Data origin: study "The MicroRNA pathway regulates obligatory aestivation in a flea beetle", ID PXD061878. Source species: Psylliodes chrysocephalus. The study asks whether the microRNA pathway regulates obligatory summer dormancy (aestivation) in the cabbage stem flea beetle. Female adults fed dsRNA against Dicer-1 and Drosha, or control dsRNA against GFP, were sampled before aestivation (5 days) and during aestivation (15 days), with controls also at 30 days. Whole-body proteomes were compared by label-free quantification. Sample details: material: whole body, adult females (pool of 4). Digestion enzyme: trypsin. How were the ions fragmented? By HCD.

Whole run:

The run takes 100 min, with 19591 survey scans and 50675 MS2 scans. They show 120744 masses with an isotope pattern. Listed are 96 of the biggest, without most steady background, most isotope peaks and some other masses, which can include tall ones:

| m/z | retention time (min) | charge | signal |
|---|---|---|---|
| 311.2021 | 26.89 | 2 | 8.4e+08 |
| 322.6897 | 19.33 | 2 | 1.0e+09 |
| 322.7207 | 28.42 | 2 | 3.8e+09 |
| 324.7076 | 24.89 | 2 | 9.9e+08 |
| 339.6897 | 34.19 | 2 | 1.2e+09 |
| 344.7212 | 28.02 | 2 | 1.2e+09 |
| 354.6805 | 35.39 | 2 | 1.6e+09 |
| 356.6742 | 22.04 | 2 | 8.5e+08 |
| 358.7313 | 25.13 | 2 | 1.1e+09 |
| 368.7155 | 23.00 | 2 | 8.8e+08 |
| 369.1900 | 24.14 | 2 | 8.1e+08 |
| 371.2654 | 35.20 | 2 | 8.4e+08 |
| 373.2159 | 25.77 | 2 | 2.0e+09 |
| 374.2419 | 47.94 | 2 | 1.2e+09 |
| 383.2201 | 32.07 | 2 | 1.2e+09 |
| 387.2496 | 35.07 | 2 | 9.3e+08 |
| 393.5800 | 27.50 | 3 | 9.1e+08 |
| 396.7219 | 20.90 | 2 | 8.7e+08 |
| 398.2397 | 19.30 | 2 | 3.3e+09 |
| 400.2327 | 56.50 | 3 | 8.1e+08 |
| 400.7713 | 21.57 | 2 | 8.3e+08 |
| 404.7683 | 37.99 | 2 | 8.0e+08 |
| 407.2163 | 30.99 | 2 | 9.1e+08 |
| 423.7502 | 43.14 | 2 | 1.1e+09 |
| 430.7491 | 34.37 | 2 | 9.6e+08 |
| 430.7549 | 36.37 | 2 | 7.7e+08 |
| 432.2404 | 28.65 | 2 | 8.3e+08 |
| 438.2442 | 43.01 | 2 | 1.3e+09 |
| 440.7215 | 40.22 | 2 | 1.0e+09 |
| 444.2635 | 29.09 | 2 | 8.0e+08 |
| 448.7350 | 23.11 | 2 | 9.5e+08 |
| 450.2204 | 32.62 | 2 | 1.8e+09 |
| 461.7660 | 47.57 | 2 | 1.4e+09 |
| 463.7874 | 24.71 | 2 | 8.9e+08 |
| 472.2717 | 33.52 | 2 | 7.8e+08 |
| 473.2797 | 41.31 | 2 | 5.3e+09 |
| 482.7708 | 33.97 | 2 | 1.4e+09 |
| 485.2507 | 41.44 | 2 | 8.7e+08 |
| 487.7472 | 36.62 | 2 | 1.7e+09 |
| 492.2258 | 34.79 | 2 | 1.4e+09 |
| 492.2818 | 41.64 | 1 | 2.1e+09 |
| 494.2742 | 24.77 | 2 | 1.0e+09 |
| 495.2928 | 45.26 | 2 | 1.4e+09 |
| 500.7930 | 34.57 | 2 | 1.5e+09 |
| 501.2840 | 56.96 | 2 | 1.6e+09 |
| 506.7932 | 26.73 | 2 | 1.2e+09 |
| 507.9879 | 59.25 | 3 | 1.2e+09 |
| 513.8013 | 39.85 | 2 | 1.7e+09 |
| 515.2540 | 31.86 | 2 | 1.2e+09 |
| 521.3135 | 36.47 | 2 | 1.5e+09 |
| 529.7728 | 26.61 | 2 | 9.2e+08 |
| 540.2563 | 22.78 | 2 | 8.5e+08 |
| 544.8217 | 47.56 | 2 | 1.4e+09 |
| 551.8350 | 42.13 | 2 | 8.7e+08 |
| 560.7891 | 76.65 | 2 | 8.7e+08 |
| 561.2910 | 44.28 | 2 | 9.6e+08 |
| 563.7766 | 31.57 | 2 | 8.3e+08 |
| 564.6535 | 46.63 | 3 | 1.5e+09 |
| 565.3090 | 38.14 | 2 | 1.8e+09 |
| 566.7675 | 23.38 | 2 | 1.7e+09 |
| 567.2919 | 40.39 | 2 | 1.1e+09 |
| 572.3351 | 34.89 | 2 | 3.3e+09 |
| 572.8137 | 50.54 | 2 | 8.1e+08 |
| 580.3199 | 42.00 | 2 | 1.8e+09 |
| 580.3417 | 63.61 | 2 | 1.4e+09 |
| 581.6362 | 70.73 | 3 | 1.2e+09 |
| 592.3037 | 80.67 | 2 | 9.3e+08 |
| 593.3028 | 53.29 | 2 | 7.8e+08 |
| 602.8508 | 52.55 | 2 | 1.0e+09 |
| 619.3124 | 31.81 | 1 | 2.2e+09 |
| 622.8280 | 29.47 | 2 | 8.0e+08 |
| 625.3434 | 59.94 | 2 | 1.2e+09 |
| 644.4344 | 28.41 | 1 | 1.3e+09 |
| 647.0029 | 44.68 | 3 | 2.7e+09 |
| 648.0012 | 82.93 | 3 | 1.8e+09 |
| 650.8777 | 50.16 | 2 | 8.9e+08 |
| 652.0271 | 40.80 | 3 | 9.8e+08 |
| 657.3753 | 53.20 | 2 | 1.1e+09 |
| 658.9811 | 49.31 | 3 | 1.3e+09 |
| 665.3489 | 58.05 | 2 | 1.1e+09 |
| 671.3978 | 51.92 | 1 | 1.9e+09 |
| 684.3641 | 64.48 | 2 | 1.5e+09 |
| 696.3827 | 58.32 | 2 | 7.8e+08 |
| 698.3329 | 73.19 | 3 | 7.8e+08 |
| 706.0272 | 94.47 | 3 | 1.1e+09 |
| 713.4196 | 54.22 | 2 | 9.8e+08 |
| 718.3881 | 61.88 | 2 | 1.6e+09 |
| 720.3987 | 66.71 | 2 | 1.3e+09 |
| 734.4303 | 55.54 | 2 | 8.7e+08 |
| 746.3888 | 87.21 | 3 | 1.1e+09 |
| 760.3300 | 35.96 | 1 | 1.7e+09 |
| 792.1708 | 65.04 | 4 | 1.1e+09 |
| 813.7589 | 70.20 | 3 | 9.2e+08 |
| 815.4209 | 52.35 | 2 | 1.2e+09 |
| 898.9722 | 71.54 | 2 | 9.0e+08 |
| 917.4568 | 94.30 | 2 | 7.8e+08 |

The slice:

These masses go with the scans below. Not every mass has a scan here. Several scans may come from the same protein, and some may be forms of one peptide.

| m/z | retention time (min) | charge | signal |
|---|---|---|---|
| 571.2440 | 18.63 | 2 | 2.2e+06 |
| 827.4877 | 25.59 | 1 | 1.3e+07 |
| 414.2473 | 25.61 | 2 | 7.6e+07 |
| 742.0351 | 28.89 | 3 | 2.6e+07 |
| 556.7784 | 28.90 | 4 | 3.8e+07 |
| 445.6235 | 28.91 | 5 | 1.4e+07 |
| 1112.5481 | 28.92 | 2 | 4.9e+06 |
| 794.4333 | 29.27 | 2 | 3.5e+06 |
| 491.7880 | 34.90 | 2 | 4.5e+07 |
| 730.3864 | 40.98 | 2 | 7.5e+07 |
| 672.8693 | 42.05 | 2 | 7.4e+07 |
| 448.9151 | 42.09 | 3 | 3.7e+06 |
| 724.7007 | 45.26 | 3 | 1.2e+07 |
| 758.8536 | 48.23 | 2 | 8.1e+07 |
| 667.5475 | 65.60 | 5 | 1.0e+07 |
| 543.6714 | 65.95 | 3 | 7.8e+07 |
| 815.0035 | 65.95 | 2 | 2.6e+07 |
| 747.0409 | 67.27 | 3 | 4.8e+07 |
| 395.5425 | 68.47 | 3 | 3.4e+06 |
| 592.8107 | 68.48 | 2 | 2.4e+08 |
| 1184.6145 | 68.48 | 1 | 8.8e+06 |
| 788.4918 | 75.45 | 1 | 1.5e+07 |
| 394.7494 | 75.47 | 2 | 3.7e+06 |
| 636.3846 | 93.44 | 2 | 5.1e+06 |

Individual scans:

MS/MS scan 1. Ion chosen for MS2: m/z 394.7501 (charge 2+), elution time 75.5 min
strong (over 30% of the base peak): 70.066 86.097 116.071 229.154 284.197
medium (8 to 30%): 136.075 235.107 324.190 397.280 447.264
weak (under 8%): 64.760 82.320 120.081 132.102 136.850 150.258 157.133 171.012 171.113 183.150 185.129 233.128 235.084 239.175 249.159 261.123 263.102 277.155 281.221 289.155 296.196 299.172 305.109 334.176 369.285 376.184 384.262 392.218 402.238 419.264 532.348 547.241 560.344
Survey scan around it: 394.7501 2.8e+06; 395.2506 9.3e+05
Peak labels: 132.102 (y1 +L), 229.154 (y2 +P), 392.218 (y3 +Y), 171.113 (b2 +IG), 284.197 (b3 +I), 397.280 (b4 +I), 560.344 (b5 +Y), 369.285 (a4), 532.348 (a5), 233.128 (int YP-CO), 249.159 (int IY-CO), 261.123 (int YP), 277.155 (int IY), 70.066 (imm. P), 86.097 (imm. L/I), 136.075 (imm. Y)
Candidate: IGIIYPL 95%

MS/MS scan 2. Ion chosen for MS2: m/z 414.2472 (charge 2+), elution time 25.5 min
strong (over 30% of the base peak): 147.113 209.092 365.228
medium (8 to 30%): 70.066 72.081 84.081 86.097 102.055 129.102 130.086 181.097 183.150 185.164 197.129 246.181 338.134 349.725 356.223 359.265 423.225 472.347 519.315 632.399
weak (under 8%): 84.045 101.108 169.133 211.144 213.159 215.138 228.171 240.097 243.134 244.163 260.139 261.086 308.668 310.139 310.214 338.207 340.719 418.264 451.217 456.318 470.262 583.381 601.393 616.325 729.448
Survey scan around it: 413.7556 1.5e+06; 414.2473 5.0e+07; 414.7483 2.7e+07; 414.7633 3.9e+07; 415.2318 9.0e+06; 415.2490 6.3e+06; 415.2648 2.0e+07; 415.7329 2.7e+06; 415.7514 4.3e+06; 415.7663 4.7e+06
Peak labels: 147.113 (y1 +K), 246.181 (y2 +V), 359.265 (y3 +L), 472.347 (y4 +I), 601.393 (y5 +E), 349.725 (y6^2 +P), 129.102 (y1-H2O), 130.086 (y1-NH3), 228.171 (y2-H2O), 583.381 (y5-H2O), 340.719 (y6-H2O^2), 209.092 (b2-H2O), 338.134 (b3-H2O), 451.217 (b4-H2O), 102.055 (a1), 185.164 (int LV-CO), 213.159 (int LV), 215.138 (int EI-CO), 243.134 (int EI), 70.066 (imm. P), 72.081 (imm. V), 84.045 (imm. E-H2O), 84.081 (imm. K-NH3), 86.097 (imm. L/I), 101.108 (imm. K)
Candidate: EPEILVK 98%

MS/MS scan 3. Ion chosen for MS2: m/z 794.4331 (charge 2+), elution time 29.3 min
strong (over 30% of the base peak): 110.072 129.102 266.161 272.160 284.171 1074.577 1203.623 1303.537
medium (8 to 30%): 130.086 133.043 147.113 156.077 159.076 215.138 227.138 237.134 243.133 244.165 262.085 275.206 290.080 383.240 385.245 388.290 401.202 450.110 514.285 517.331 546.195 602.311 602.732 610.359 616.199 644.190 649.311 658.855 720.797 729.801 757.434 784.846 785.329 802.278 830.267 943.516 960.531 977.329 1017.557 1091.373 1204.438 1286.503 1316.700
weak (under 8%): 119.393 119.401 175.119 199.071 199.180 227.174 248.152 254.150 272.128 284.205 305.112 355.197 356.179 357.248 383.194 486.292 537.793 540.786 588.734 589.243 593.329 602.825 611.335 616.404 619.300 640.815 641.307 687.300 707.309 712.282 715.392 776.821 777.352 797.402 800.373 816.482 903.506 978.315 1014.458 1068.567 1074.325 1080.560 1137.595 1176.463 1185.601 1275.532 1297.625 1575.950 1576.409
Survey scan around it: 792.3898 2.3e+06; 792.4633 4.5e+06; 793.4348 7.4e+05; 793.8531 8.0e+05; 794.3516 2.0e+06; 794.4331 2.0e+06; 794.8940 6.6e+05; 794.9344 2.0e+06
Peak labels: 147.113 (y1 +K), 275.206 (y2 +K), 388.290 (y3 +L), 517.331 (y4 +E), 616.404 (y5 +V), 816.482 (y7 +AE), 903.506 (y8 +S), 960.531 (y9 +G), 1017.557 (y10 +G), 1074.577 (y11 +G), 537.793 (y11^2), 1203.623 (y12 +E), 602.311 (y12^2), 1316.700 (y13 +L), 658.855 (y13^2), 715.392 (y14^2 +L), 159.076 (b2 +TG), 272.160 (b3 +L), 385.245 (b4 +L), 514.285 (b5 +E), 129.102 (y1-H2O), 130.086 (y1-NH3), 943.516 (y9-NH3), 1185.601 (y12-H2O), 254.150 (b3-H2O), 244.165 (a3), 357.248 (a4), 486.292 (a5)
Candidate: TGLLEGGGSAEVELKK 99%

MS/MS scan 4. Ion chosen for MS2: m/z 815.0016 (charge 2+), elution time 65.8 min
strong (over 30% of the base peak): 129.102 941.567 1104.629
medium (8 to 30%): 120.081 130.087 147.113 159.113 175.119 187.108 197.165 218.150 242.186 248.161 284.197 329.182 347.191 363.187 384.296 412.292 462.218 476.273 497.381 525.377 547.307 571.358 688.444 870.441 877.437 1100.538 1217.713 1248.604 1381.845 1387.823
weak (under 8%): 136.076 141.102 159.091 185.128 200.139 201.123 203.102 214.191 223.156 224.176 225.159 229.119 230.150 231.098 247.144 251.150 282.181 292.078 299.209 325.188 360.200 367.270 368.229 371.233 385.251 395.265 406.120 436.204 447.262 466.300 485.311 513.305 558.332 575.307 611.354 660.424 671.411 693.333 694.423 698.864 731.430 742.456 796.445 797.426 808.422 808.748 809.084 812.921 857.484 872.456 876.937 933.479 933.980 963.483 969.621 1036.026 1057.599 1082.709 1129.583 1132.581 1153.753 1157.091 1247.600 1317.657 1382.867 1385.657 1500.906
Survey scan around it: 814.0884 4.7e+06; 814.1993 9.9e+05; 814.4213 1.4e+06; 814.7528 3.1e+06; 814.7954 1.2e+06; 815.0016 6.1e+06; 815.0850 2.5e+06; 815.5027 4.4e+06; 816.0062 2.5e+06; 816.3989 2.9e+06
Peak labels: 147.113 (y1 +K), 248.161 (y2 +T), 363.187 (y3 +D), 476.273 (y4 +L), 547.307 (y5 +A), 731.430 (y7 +AI), 941.567 (y9 +PL), 1104.629 (y10 +Y), 1217.713 (y11 +I), 1387.823 (y13 +GI), 1500.906 (y14 +I), 242.186 (b2 +KI), 299.209 (b3 +G), 412.292 (b4 +I), 525.377 (b5 +I), 688.444 (b6 +Y), 969.621 (b9 +PLA), 485.311 (b9^2), 1082.709 (b10 +I), 1381.845 (b13 +ALD), 129.102 (y1-H2O), 130.087 (y1-NH3), 230.150 (y2-H2O), 224.176 (b2-H2O), 225.159 (b2-NH3), 282.181 (b3-NH3), 395.265 (b4-NH3), 671.411 (b6-NH3), 214.191 (a2), 384.296 (a4), 497.381 (a5), 185.128 (int LA), 201.123 (int LD-CO), 229.119 (int LD), 284.197 (int IGI), 447.262 (int GIIY), 466.300 (int PLAIA), 136.076 (imm. Y)
Candidate: KIGIIYPLAIALDTK 99%

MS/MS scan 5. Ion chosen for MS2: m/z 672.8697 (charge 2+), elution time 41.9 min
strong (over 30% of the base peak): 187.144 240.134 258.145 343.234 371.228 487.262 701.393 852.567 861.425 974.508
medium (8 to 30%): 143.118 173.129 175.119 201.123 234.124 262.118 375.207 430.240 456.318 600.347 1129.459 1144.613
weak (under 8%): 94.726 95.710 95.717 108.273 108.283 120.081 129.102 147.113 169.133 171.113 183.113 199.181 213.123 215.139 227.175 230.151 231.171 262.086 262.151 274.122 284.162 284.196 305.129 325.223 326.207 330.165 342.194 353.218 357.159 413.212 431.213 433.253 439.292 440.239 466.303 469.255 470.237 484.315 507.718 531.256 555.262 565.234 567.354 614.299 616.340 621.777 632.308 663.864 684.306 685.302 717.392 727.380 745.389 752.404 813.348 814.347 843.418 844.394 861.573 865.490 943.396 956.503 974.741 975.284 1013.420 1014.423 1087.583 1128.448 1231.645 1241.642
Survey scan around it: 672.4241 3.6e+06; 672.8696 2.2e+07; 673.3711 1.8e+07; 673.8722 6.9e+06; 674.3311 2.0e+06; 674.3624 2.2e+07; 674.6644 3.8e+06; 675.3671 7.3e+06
Peak labels: 175.119 (y1 +R), 262.151 (y2 +S), 430.240 (y4 +PA), 487.262 (y5 +G), 600.347 (y6 +I), 701.393 (y7 +T), 861.425 (y8 +C[Carbamidomethyl]), 431.213 (y8^2), 974.508 (y9 +I), 1087.583 (y10 +I), 1144.613 (y11 +G), 1231.645 (y12 +S), 201.123 (b2 +LS), 258.145 (b3 +G), 371.228 (b4 +I), 484.315 (b5 +I), 745.389 (b7 +C[Carbamidomethyl]T), 413.212 (y4-NH3), 469.255 (y5-H2O), 470.237 (y5-NH3), 342.194 (y7-H2O^2), 843.418 (y8-H2O), 844.394 (y8-NH3), 956.503 (y9-H2O), 183.113 (b2-H2O), 240.134 (b3-H2O), 353.218 (b4-H2O), 466.303 (b5-H2O), 727.380 (b7-H2O), 173.129 (a2), 230.151 (a3), 343.234 (a4), 456.318 (a5), 717.392 (a7), 663.864 (precursor-H2O^2), 143.118 (int GI-CO), 171.113 (int GI), 187.144 (int TI-CO), 199.181 (int II-CO), 215.139 (int TI), 227.175 (int II), 262.086 (int C[Carbamidomethyl]T), 274.122 (int IC[Carbamidomethyl]), 284.196 (int GII)
Candidate: LSGIIC[Carbamidomethyl]TIGPASR 99%

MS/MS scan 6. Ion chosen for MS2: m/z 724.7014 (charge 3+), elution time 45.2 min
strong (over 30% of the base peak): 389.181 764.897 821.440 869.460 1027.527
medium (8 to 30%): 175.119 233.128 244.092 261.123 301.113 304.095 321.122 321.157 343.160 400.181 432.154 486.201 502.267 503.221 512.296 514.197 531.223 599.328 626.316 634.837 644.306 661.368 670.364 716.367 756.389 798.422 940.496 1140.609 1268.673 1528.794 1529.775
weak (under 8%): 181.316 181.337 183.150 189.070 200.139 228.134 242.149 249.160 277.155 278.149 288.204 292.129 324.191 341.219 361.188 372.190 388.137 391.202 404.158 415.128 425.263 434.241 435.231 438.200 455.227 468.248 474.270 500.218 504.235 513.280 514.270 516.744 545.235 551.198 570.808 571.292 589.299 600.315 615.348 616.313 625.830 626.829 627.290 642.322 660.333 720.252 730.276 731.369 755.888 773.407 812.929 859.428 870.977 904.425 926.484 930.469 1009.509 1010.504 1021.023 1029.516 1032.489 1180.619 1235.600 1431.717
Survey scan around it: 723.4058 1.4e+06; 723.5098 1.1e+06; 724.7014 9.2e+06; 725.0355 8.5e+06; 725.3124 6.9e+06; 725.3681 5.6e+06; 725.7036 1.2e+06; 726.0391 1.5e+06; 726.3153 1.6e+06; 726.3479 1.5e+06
Peak labels: 175.119 (y1 +R), 288.204 (y2 +L), 425.263 (y3 +H), 512.296 (y4 +S), 599.328 (y5 +S), 670.364 (y6 +A), 798.422 (y7 +Q), 869.460 (y8 +A), 435.231 (y8^2), 940.496 (y9 +A), 1027.527 (y10 +S), 514.270 (y10^2), 1140.609 (y11 +L), 570.808 (y11^2), 1268.673 (y12 +Q), 634.837 (y12^2), 1431.717 (y13 +Y), 716.367 (y13^2), 1528.794 (y14 +P), 764.897 (y14^2), 821.440 (y15^2 +L), 870.977 (y16^2 +V), 1021.023 (y19^2 +GDQ), 189.070 (b2 +MG), 304.095 (b3 +D), 432.154 (b4 +Q), 531.223 (b5 +V), 644.306 (b6 +L), 904.425 (b8 +PY), 1032.489 (b9 +Q), 391.202 (y7-NH3^2), 1009.509 (y10-H2O), 1010.504 (y10-NH3), 625.830 (y12-H2O^2), 626.316 (y12-NH3^2), 755.888 (y14-H2O^2), 756.389 (y14-NH3^2), 812.929 (y15-NH3^2), 926.484 (y17-NH3^2), 415.128 (b4-NH3), 514.197 (b5-NH3), 627.290 (b6-NH3), 404.158 (a4), 616.313 (a6), 200.139 (int QV-CO), 228.134 (int QV), 233.128 (int PY-CO), 242.149 (int QL), 244.092 (int DQ), 261.123 (int PY), 292.129 (int YQ), 301.113 (int GDQ), 341.219 (int QVL), 343.160 (int DQV), 389.181 (int PYQ), 400.181 (int GDQV), 502.267 (int LPYQ), 589.299 (int PYQLS), 660.333 (int PYQLSA)
Candidate: MGDQVLPYQLSAAQASSHLR 99%

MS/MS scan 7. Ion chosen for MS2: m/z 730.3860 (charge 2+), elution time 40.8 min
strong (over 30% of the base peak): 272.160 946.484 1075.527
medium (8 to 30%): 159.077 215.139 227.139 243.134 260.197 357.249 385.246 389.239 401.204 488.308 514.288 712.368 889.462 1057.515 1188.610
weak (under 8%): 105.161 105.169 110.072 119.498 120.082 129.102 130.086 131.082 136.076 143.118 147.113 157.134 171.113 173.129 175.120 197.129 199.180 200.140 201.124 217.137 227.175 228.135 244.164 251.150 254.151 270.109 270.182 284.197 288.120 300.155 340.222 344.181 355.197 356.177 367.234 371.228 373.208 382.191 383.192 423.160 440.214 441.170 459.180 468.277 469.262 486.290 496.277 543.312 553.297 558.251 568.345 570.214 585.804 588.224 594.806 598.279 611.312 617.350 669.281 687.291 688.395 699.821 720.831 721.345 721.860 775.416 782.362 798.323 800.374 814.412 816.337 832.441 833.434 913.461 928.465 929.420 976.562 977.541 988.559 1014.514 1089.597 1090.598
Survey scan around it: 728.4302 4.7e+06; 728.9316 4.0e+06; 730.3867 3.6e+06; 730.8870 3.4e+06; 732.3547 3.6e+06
Against scan 3, this peptide measures about 128.09 Da lighter. Recurring here: that scan's b2, b3, b4, b5 and y1. Moved by the same mass: scan 3's y3 to 260.197 (y2 here), y4 to 389.239 (y3 here), y5 to 488.308 (y4 here), y8 to 775.416 (y7 here), y9 to 832.441 (y8 here).
Peak labels: 147.113 (y1 +K), 260.197 (y2 +L), 389.239 (y3 +E), 488.308 (y4 +V), 617.350 (y5 +E), 775.416 (y7 +SA), 832.441 (y8 +G), 889.462 (y9 +G), 946.484 (y10 +G), 1075.527 (y11 +E), 1188.610 (y12 +L), 594.806 (y12^2), 159.077 (b2 +TG), 272.160 (b3 +L), 385.246 (b4 +L), 514.288 (b5 +E), 129.102 (y1-H2O), 130.086 (y1-NH3), 371.228 (y3-H2O), 928.465 (y10-H2O), 1057.515 (y11-H2O), 585.804 (y12-H2O^2), 254.151 (b3-H2O), 367.234 (b4-H2O), 496.277 (b5-H2O), 553.297 (b6-H2O), 131.082 (a2), 244.164 (a3), 357.249 (a4), 486.290 (a5), 143.118 (int GL-CO), 171.113 (int GL), 199.180 (int LL-CO), 215.139 (int LE-CO), 227.175 (int LL), 243.134 (int LE), 270.109 (int SAE-H2O), 284.197 (int GLL), 288.120 (int SAE), 300.155 (int LEG)
Candidate: TGLLEGGGSAEVELK 99%

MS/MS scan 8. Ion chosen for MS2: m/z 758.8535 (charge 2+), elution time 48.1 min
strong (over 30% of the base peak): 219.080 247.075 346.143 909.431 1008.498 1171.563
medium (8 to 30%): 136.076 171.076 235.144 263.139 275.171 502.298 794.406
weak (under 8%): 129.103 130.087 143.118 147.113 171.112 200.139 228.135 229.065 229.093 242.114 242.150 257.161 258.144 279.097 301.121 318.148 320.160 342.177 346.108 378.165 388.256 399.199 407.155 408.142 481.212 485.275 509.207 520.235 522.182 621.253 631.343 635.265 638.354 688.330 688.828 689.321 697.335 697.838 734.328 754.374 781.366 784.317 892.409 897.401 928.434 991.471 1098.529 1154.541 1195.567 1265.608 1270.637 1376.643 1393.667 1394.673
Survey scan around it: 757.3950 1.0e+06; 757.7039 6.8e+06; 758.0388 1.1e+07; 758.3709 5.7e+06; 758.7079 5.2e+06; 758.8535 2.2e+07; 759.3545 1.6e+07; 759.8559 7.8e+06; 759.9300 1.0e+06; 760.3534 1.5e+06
Peak labels: 147.113 (y1 +K), 275.171 (y2 +Q), 388.256 (y3 +I), 502.298 (y4 +N), 631.343 (y5 +E), 794.406 (y6 +Y), 909.431 (y7 +D), 1008.498 (y8 +V), 1171.563 (y9 +Y), 1270.637 (y10 +V), 247.075 (b2 +DM), 346.143 (b3 +V), 509.207 (b4 +Y), 129.103 (y1-H2O), 130.087 (y1-NH3), 257.161 (y2-H2O), 258.144 (y2-NH3), 485.275 (y4-NH3), 892.409 (y7-NH3), 991.471 (y8-NH3), 1154.541 (y9-NH3), 229.065 (b2-H2O), 219.080 (a2), 318.148 (a3), 481.212 (a4), 200.139 (int NI-CO), 228.135 (int NI), 235.144 (int VY-CO), 242.150 (int IQ), 263.139 (int VY), 279.097 (int DY), 378.165 (int YVD), 407.155 (int YEN), 408.142 (int DYE), 522.182 (int DYEN), 136.076 (imm. Y)
Candidate: DMVYVDYENIQK 99%

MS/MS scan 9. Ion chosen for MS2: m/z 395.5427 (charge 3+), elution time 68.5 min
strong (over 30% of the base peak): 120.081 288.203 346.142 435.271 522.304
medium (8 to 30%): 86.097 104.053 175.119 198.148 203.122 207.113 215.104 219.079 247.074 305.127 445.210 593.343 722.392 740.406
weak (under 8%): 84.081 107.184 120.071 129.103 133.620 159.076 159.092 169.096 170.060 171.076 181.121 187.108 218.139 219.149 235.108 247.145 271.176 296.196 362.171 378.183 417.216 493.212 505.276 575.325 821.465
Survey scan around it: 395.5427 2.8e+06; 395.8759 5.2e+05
Peak labels: 175.119 (y1 +R), 288.203 (y2 +I), 435.271 (y3 +F), 218.139 (y3^2), 522.304 (y4 +S), 593.343 (y5 +A), 740.406 (y6 +F), 215.104 (b2 +VD), 346.142 (b3 +M), 445.210 (b4 +V), 271.176 (y2-NH3), 505.276 (y4-NH3), 575.325 (y5-H2O), 722.392 (y6-H2O), 821.465 (y7-H2O), 187.108 (a2), 417.216 (a4), 159.076 (int AS), 207.113 (int SF-CO), 219.079 (int DM-CO), 219.149 (int VF-CO), 235.108 (int SF), 247.074 (int DM), 247.145 (int VF), 378.183 (int MVF), 493.212 (int DMVF), 86.097 (imm. L/I), 104.053 (imm. M), 120.081 (imm. F)
Candidate: VDMVFASFIR 99%

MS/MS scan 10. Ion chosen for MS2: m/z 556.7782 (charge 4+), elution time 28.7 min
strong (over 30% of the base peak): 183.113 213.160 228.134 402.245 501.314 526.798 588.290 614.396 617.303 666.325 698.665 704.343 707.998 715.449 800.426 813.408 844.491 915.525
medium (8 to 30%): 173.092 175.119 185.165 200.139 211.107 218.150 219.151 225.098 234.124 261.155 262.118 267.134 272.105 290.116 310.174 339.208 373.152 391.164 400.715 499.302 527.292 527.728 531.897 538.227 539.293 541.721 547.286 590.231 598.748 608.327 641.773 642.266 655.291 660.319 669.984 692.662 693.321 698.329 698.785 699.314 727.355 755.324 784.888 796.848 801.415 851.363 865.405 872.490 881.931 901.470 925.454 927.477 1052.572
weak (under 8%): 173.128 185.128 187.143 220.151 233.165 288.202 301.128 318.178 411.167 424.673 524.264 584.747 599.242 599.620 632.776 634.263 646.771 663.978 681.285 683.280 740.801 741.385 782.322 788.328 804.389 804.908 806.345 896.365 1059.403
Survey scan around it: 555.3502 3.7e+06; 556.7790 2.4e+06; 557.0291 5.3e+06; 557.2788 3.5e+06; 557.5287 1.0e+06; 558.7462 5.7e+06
Peak labels: 175.119 (y1 +R), 288.202 (y2 +I), 402.245 (y3 +N), 501.314 (y4 +V), 614.396 (y5 +I), 715.449 (y6 +T), 844.491 (y7 +E), 915.525 (y8 +A), 1052.572 (y9 +H), 526.798 (y9^2), 608.327 (y10^2 +Y), 741.385 (y12^2 +HE), 784.888 (y13^2 +S), 813.408 (y14^2 +G), 881.931 (y15^2 +H), 588.290 (y15^3), 925.454 (y16^2 +S), 617.303 (y16^3), 666.325 (y17^3 +F), 704.343 (y18^3 +N), 228.134 (b2 +LN), 655.291 (b11^2), 755.324 (b13^2 +AE), 804.389 (y14-H2O^2), 211.107 (b2-NH3), 646.771 (b11-NH3^2), 796.848 (b14-H2O^2), 200.139 (a2), 185.165 (int IV-CO), 213.160 (int IV), 225.098 (int SH), 234.124 (int NF-CO), 262.118 (int NF), 301.128 (int YH)
Candidate: LNFSHGSHEYHAETIVNIR 99%

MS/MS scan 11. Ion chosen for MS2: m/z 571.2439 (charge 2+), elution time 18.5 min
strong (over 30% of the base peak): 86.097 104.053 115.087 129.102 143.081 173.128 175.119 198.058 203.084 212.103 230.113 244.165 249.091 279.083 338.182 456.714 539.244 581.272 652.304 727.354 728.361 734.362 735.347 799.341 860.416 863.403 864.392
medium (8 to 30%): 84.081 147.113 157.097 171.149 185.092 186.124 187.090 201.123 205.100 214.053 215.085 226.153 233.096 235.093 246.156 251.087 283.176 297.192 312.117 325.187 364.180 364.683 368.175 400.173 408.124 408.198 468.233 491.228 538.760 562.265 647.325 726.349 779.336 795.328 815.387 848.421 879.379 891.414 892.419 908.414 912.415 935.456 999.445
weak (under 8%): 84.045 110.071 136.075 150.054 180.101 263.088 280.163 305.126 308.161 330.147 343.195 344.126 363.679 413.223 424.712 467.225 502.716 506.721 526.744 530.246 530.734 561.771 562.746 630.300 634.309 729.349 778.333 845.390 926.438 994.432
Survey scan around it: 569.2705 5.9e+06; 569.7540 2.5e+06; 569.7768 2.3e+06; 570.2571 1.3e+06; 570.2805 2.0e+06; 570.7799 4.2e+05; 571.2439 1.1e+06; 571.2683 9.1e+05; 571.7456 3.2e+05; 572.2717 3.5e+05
Peak labels: 175.119 (y1 +R), 246.156 (y2 +A), 647.325 (y6), 734.362 (y7 +S), 863.403 (y8 +E), 994.432 (y9 +M), 279.083 (b2 +M[Oxidation]M), 408.124 (b3 +E), 630.300 (y6-NH3), 845.390 (y8-H2O), 215.085 (b2-CH4SO), 344.126 (b3-CH4SO), 251.087 (a2), 539.244 (precursor-CH4SO^2), 84.045 (imm. E-H2O), 104.053 (imm. M)
Candidate: M[Oxidation]MESGMNVAR 75%; alternatively MM[Oxidation]ESGMNVAR 25%

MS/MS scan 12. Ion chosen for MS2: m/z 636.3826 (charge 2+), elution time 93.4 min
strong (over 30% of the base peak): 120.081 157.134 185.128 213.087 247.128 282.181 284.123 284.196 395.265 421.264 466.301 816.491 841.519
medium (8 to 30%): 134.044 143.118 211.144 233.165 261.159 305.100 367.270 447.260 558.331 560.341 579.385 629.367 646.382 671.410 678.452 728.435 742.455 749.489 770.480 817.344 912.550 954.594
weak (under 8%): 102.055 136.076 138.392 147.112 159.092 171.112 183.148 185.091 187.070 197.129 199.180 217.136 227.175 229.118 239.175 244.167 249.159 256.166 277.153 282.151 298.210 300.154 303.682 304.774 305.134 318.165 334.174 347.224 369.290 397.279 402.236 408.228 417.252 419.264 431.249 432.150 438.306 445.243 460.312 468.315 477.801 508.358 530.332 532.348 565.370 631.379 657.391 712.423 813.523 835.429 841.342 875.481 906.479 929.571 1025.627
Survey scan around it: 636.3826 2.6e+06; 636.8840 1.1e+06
Against scan 1, the neutral mass is about 483.27 Da heavier. Shared peaks include scan 1's b2, b3, b4 and b5. Moved by the same mass: that scan's y2 to 712.423 (y7 here), y3 to 875.481 (y8 here).
Peak labels: 134.044 (y1 +D), 247.128 (y2 +L), 318.165 (y3 +A), 431.249 (y4 +I), 712.423 (y7 +PLA), 875.481 (y8 +Y), 171.112 (b2 +IG), 284.196 (b3 +I), 397.279 (b4 +I), 560.341 (b5 +Y), 657.391 (b6 +P), 770.480 (b7 +L), 841.519 (b8 +A), 954.594 (b9 +I), 1025.627 (b10 +A), 229.118 (y2-H2O), 300.154 (y3-H2O), 143.118 (a2), 532.348 (a5), 813.523 (a8), 256.166 (int AIA), 282.181 (int PLA), 298.210 (int LAI), 395.265 (int PLAI), 445.243 (int YPLA), 447.260 (int GIIY), 466.301 (int PLAIA), 579.385 (int PLAIAL), 136.076 (imm. Y)
Candidate: IGIIYPLAIALD 99%

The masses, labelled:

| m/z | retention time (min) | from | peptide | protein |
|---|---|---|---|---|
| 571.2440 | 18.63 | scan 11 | M[Oxidation]MESGMNVAR (site uncertain) | Pyruvate kinase (A0A9P0GF63) |
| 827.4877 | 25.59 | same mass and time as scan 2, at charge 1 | EPEILVK | Pyruvate kinase (A0A9P0GF63) |
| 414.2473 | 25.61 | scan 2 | EPEILVK | Pyruvate kinase (A0A9P0GF63) |
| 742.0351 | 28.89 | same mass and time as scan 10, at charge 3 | LNFSHGSHEYHAETIVNIR | Pyruvate kinase (A0A9P0GF63) |
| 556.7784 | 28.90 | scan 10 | LNFSHGSHEYHAETIVNIR | Pyruvate kinase (A0A9P0GF63) |
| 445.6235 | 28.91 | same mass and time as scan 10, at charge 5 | LNFSHGSHEYHAETIVNIR | Pyruvate kinase (A0A9P0GF63) |
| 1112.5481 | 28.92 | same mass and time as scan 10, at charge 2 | LNFSHGSHEYHAETIVNIR | Pyruvate kinase (A0A9P0GF63) |
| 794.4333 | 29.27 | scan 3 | TGLLEGGGSAEVELKK | Pyruvate kinase (A0A9P0GF63) |
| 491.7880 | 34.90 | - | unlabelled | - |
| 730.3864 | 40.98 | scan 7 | TGLLEGGGSAEVELK | Pyruvate kinase (A0A9P0GF63) |
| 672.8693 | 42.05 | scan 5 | LSGIIC[Carbamidomethyl]TIGPASR | Pyruvate kinase (A0A9P0GF63) |
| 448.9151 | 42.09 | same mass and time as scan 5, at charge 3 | LSGIIC[Carbamidomethyl]TIGPASR | Pyruvate kinase (A0A9P0GF63) |
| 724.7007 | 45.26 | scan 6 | MGDQVLPYQLSAAQASSHLR | Pyruvate kinase (A0A9P0GF63) |
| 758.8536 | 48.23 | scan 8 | DMVYVDYENIQK | Pyruvate kinase (A0A9P0GF63) |
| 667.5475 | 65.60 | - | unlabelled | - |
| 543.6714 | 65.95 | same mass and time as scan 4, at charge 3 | KIGIIYPLAIALDTK | Pyruvate kinase (A0A9P0GF63) |
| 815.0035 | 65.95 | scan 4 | KIGIIYPLAIALDTK | Pyruvate kinase (A0A9P0GF63) |
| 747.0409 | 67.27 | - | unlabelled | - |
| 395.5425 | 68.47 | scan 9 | VDMVFASFIR | Pyruvate kinase (A0A9P0GF63) |
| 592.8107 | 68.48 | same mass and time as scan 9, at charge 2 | VDMVFASFIR | Pyruvate kinase (A0A9P0GF63) |
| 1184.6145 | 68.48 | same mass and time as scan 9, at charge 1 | VDMVFASFIR | Pyruvate kinase (A0A9P0GF63) |
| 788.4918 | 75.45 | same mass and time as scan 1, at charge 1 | IGIIYPL | Pyruvate kinase (A0A9P0GF63) |
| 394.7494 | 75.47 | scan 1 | IGIIYPL | Pyruvate kinase (A0A9P0GF63) |
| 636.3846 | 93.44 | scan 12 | IGIIYPLAIALD | Pyruvate kinase (A0A9P0GF63) |

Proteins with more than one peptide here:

- Scans 1, 2, 3, 4, 5, 6, 7, 8, 9, 10, 11 and 12: 12 peptides of Pyruvate kinase (PSYICH_LOCUS8214, A0A9P0GF63). These scans cover residues 63-82, 98-146, 155-169, 175-190, 209-220 and 276-285 of its 510 residues.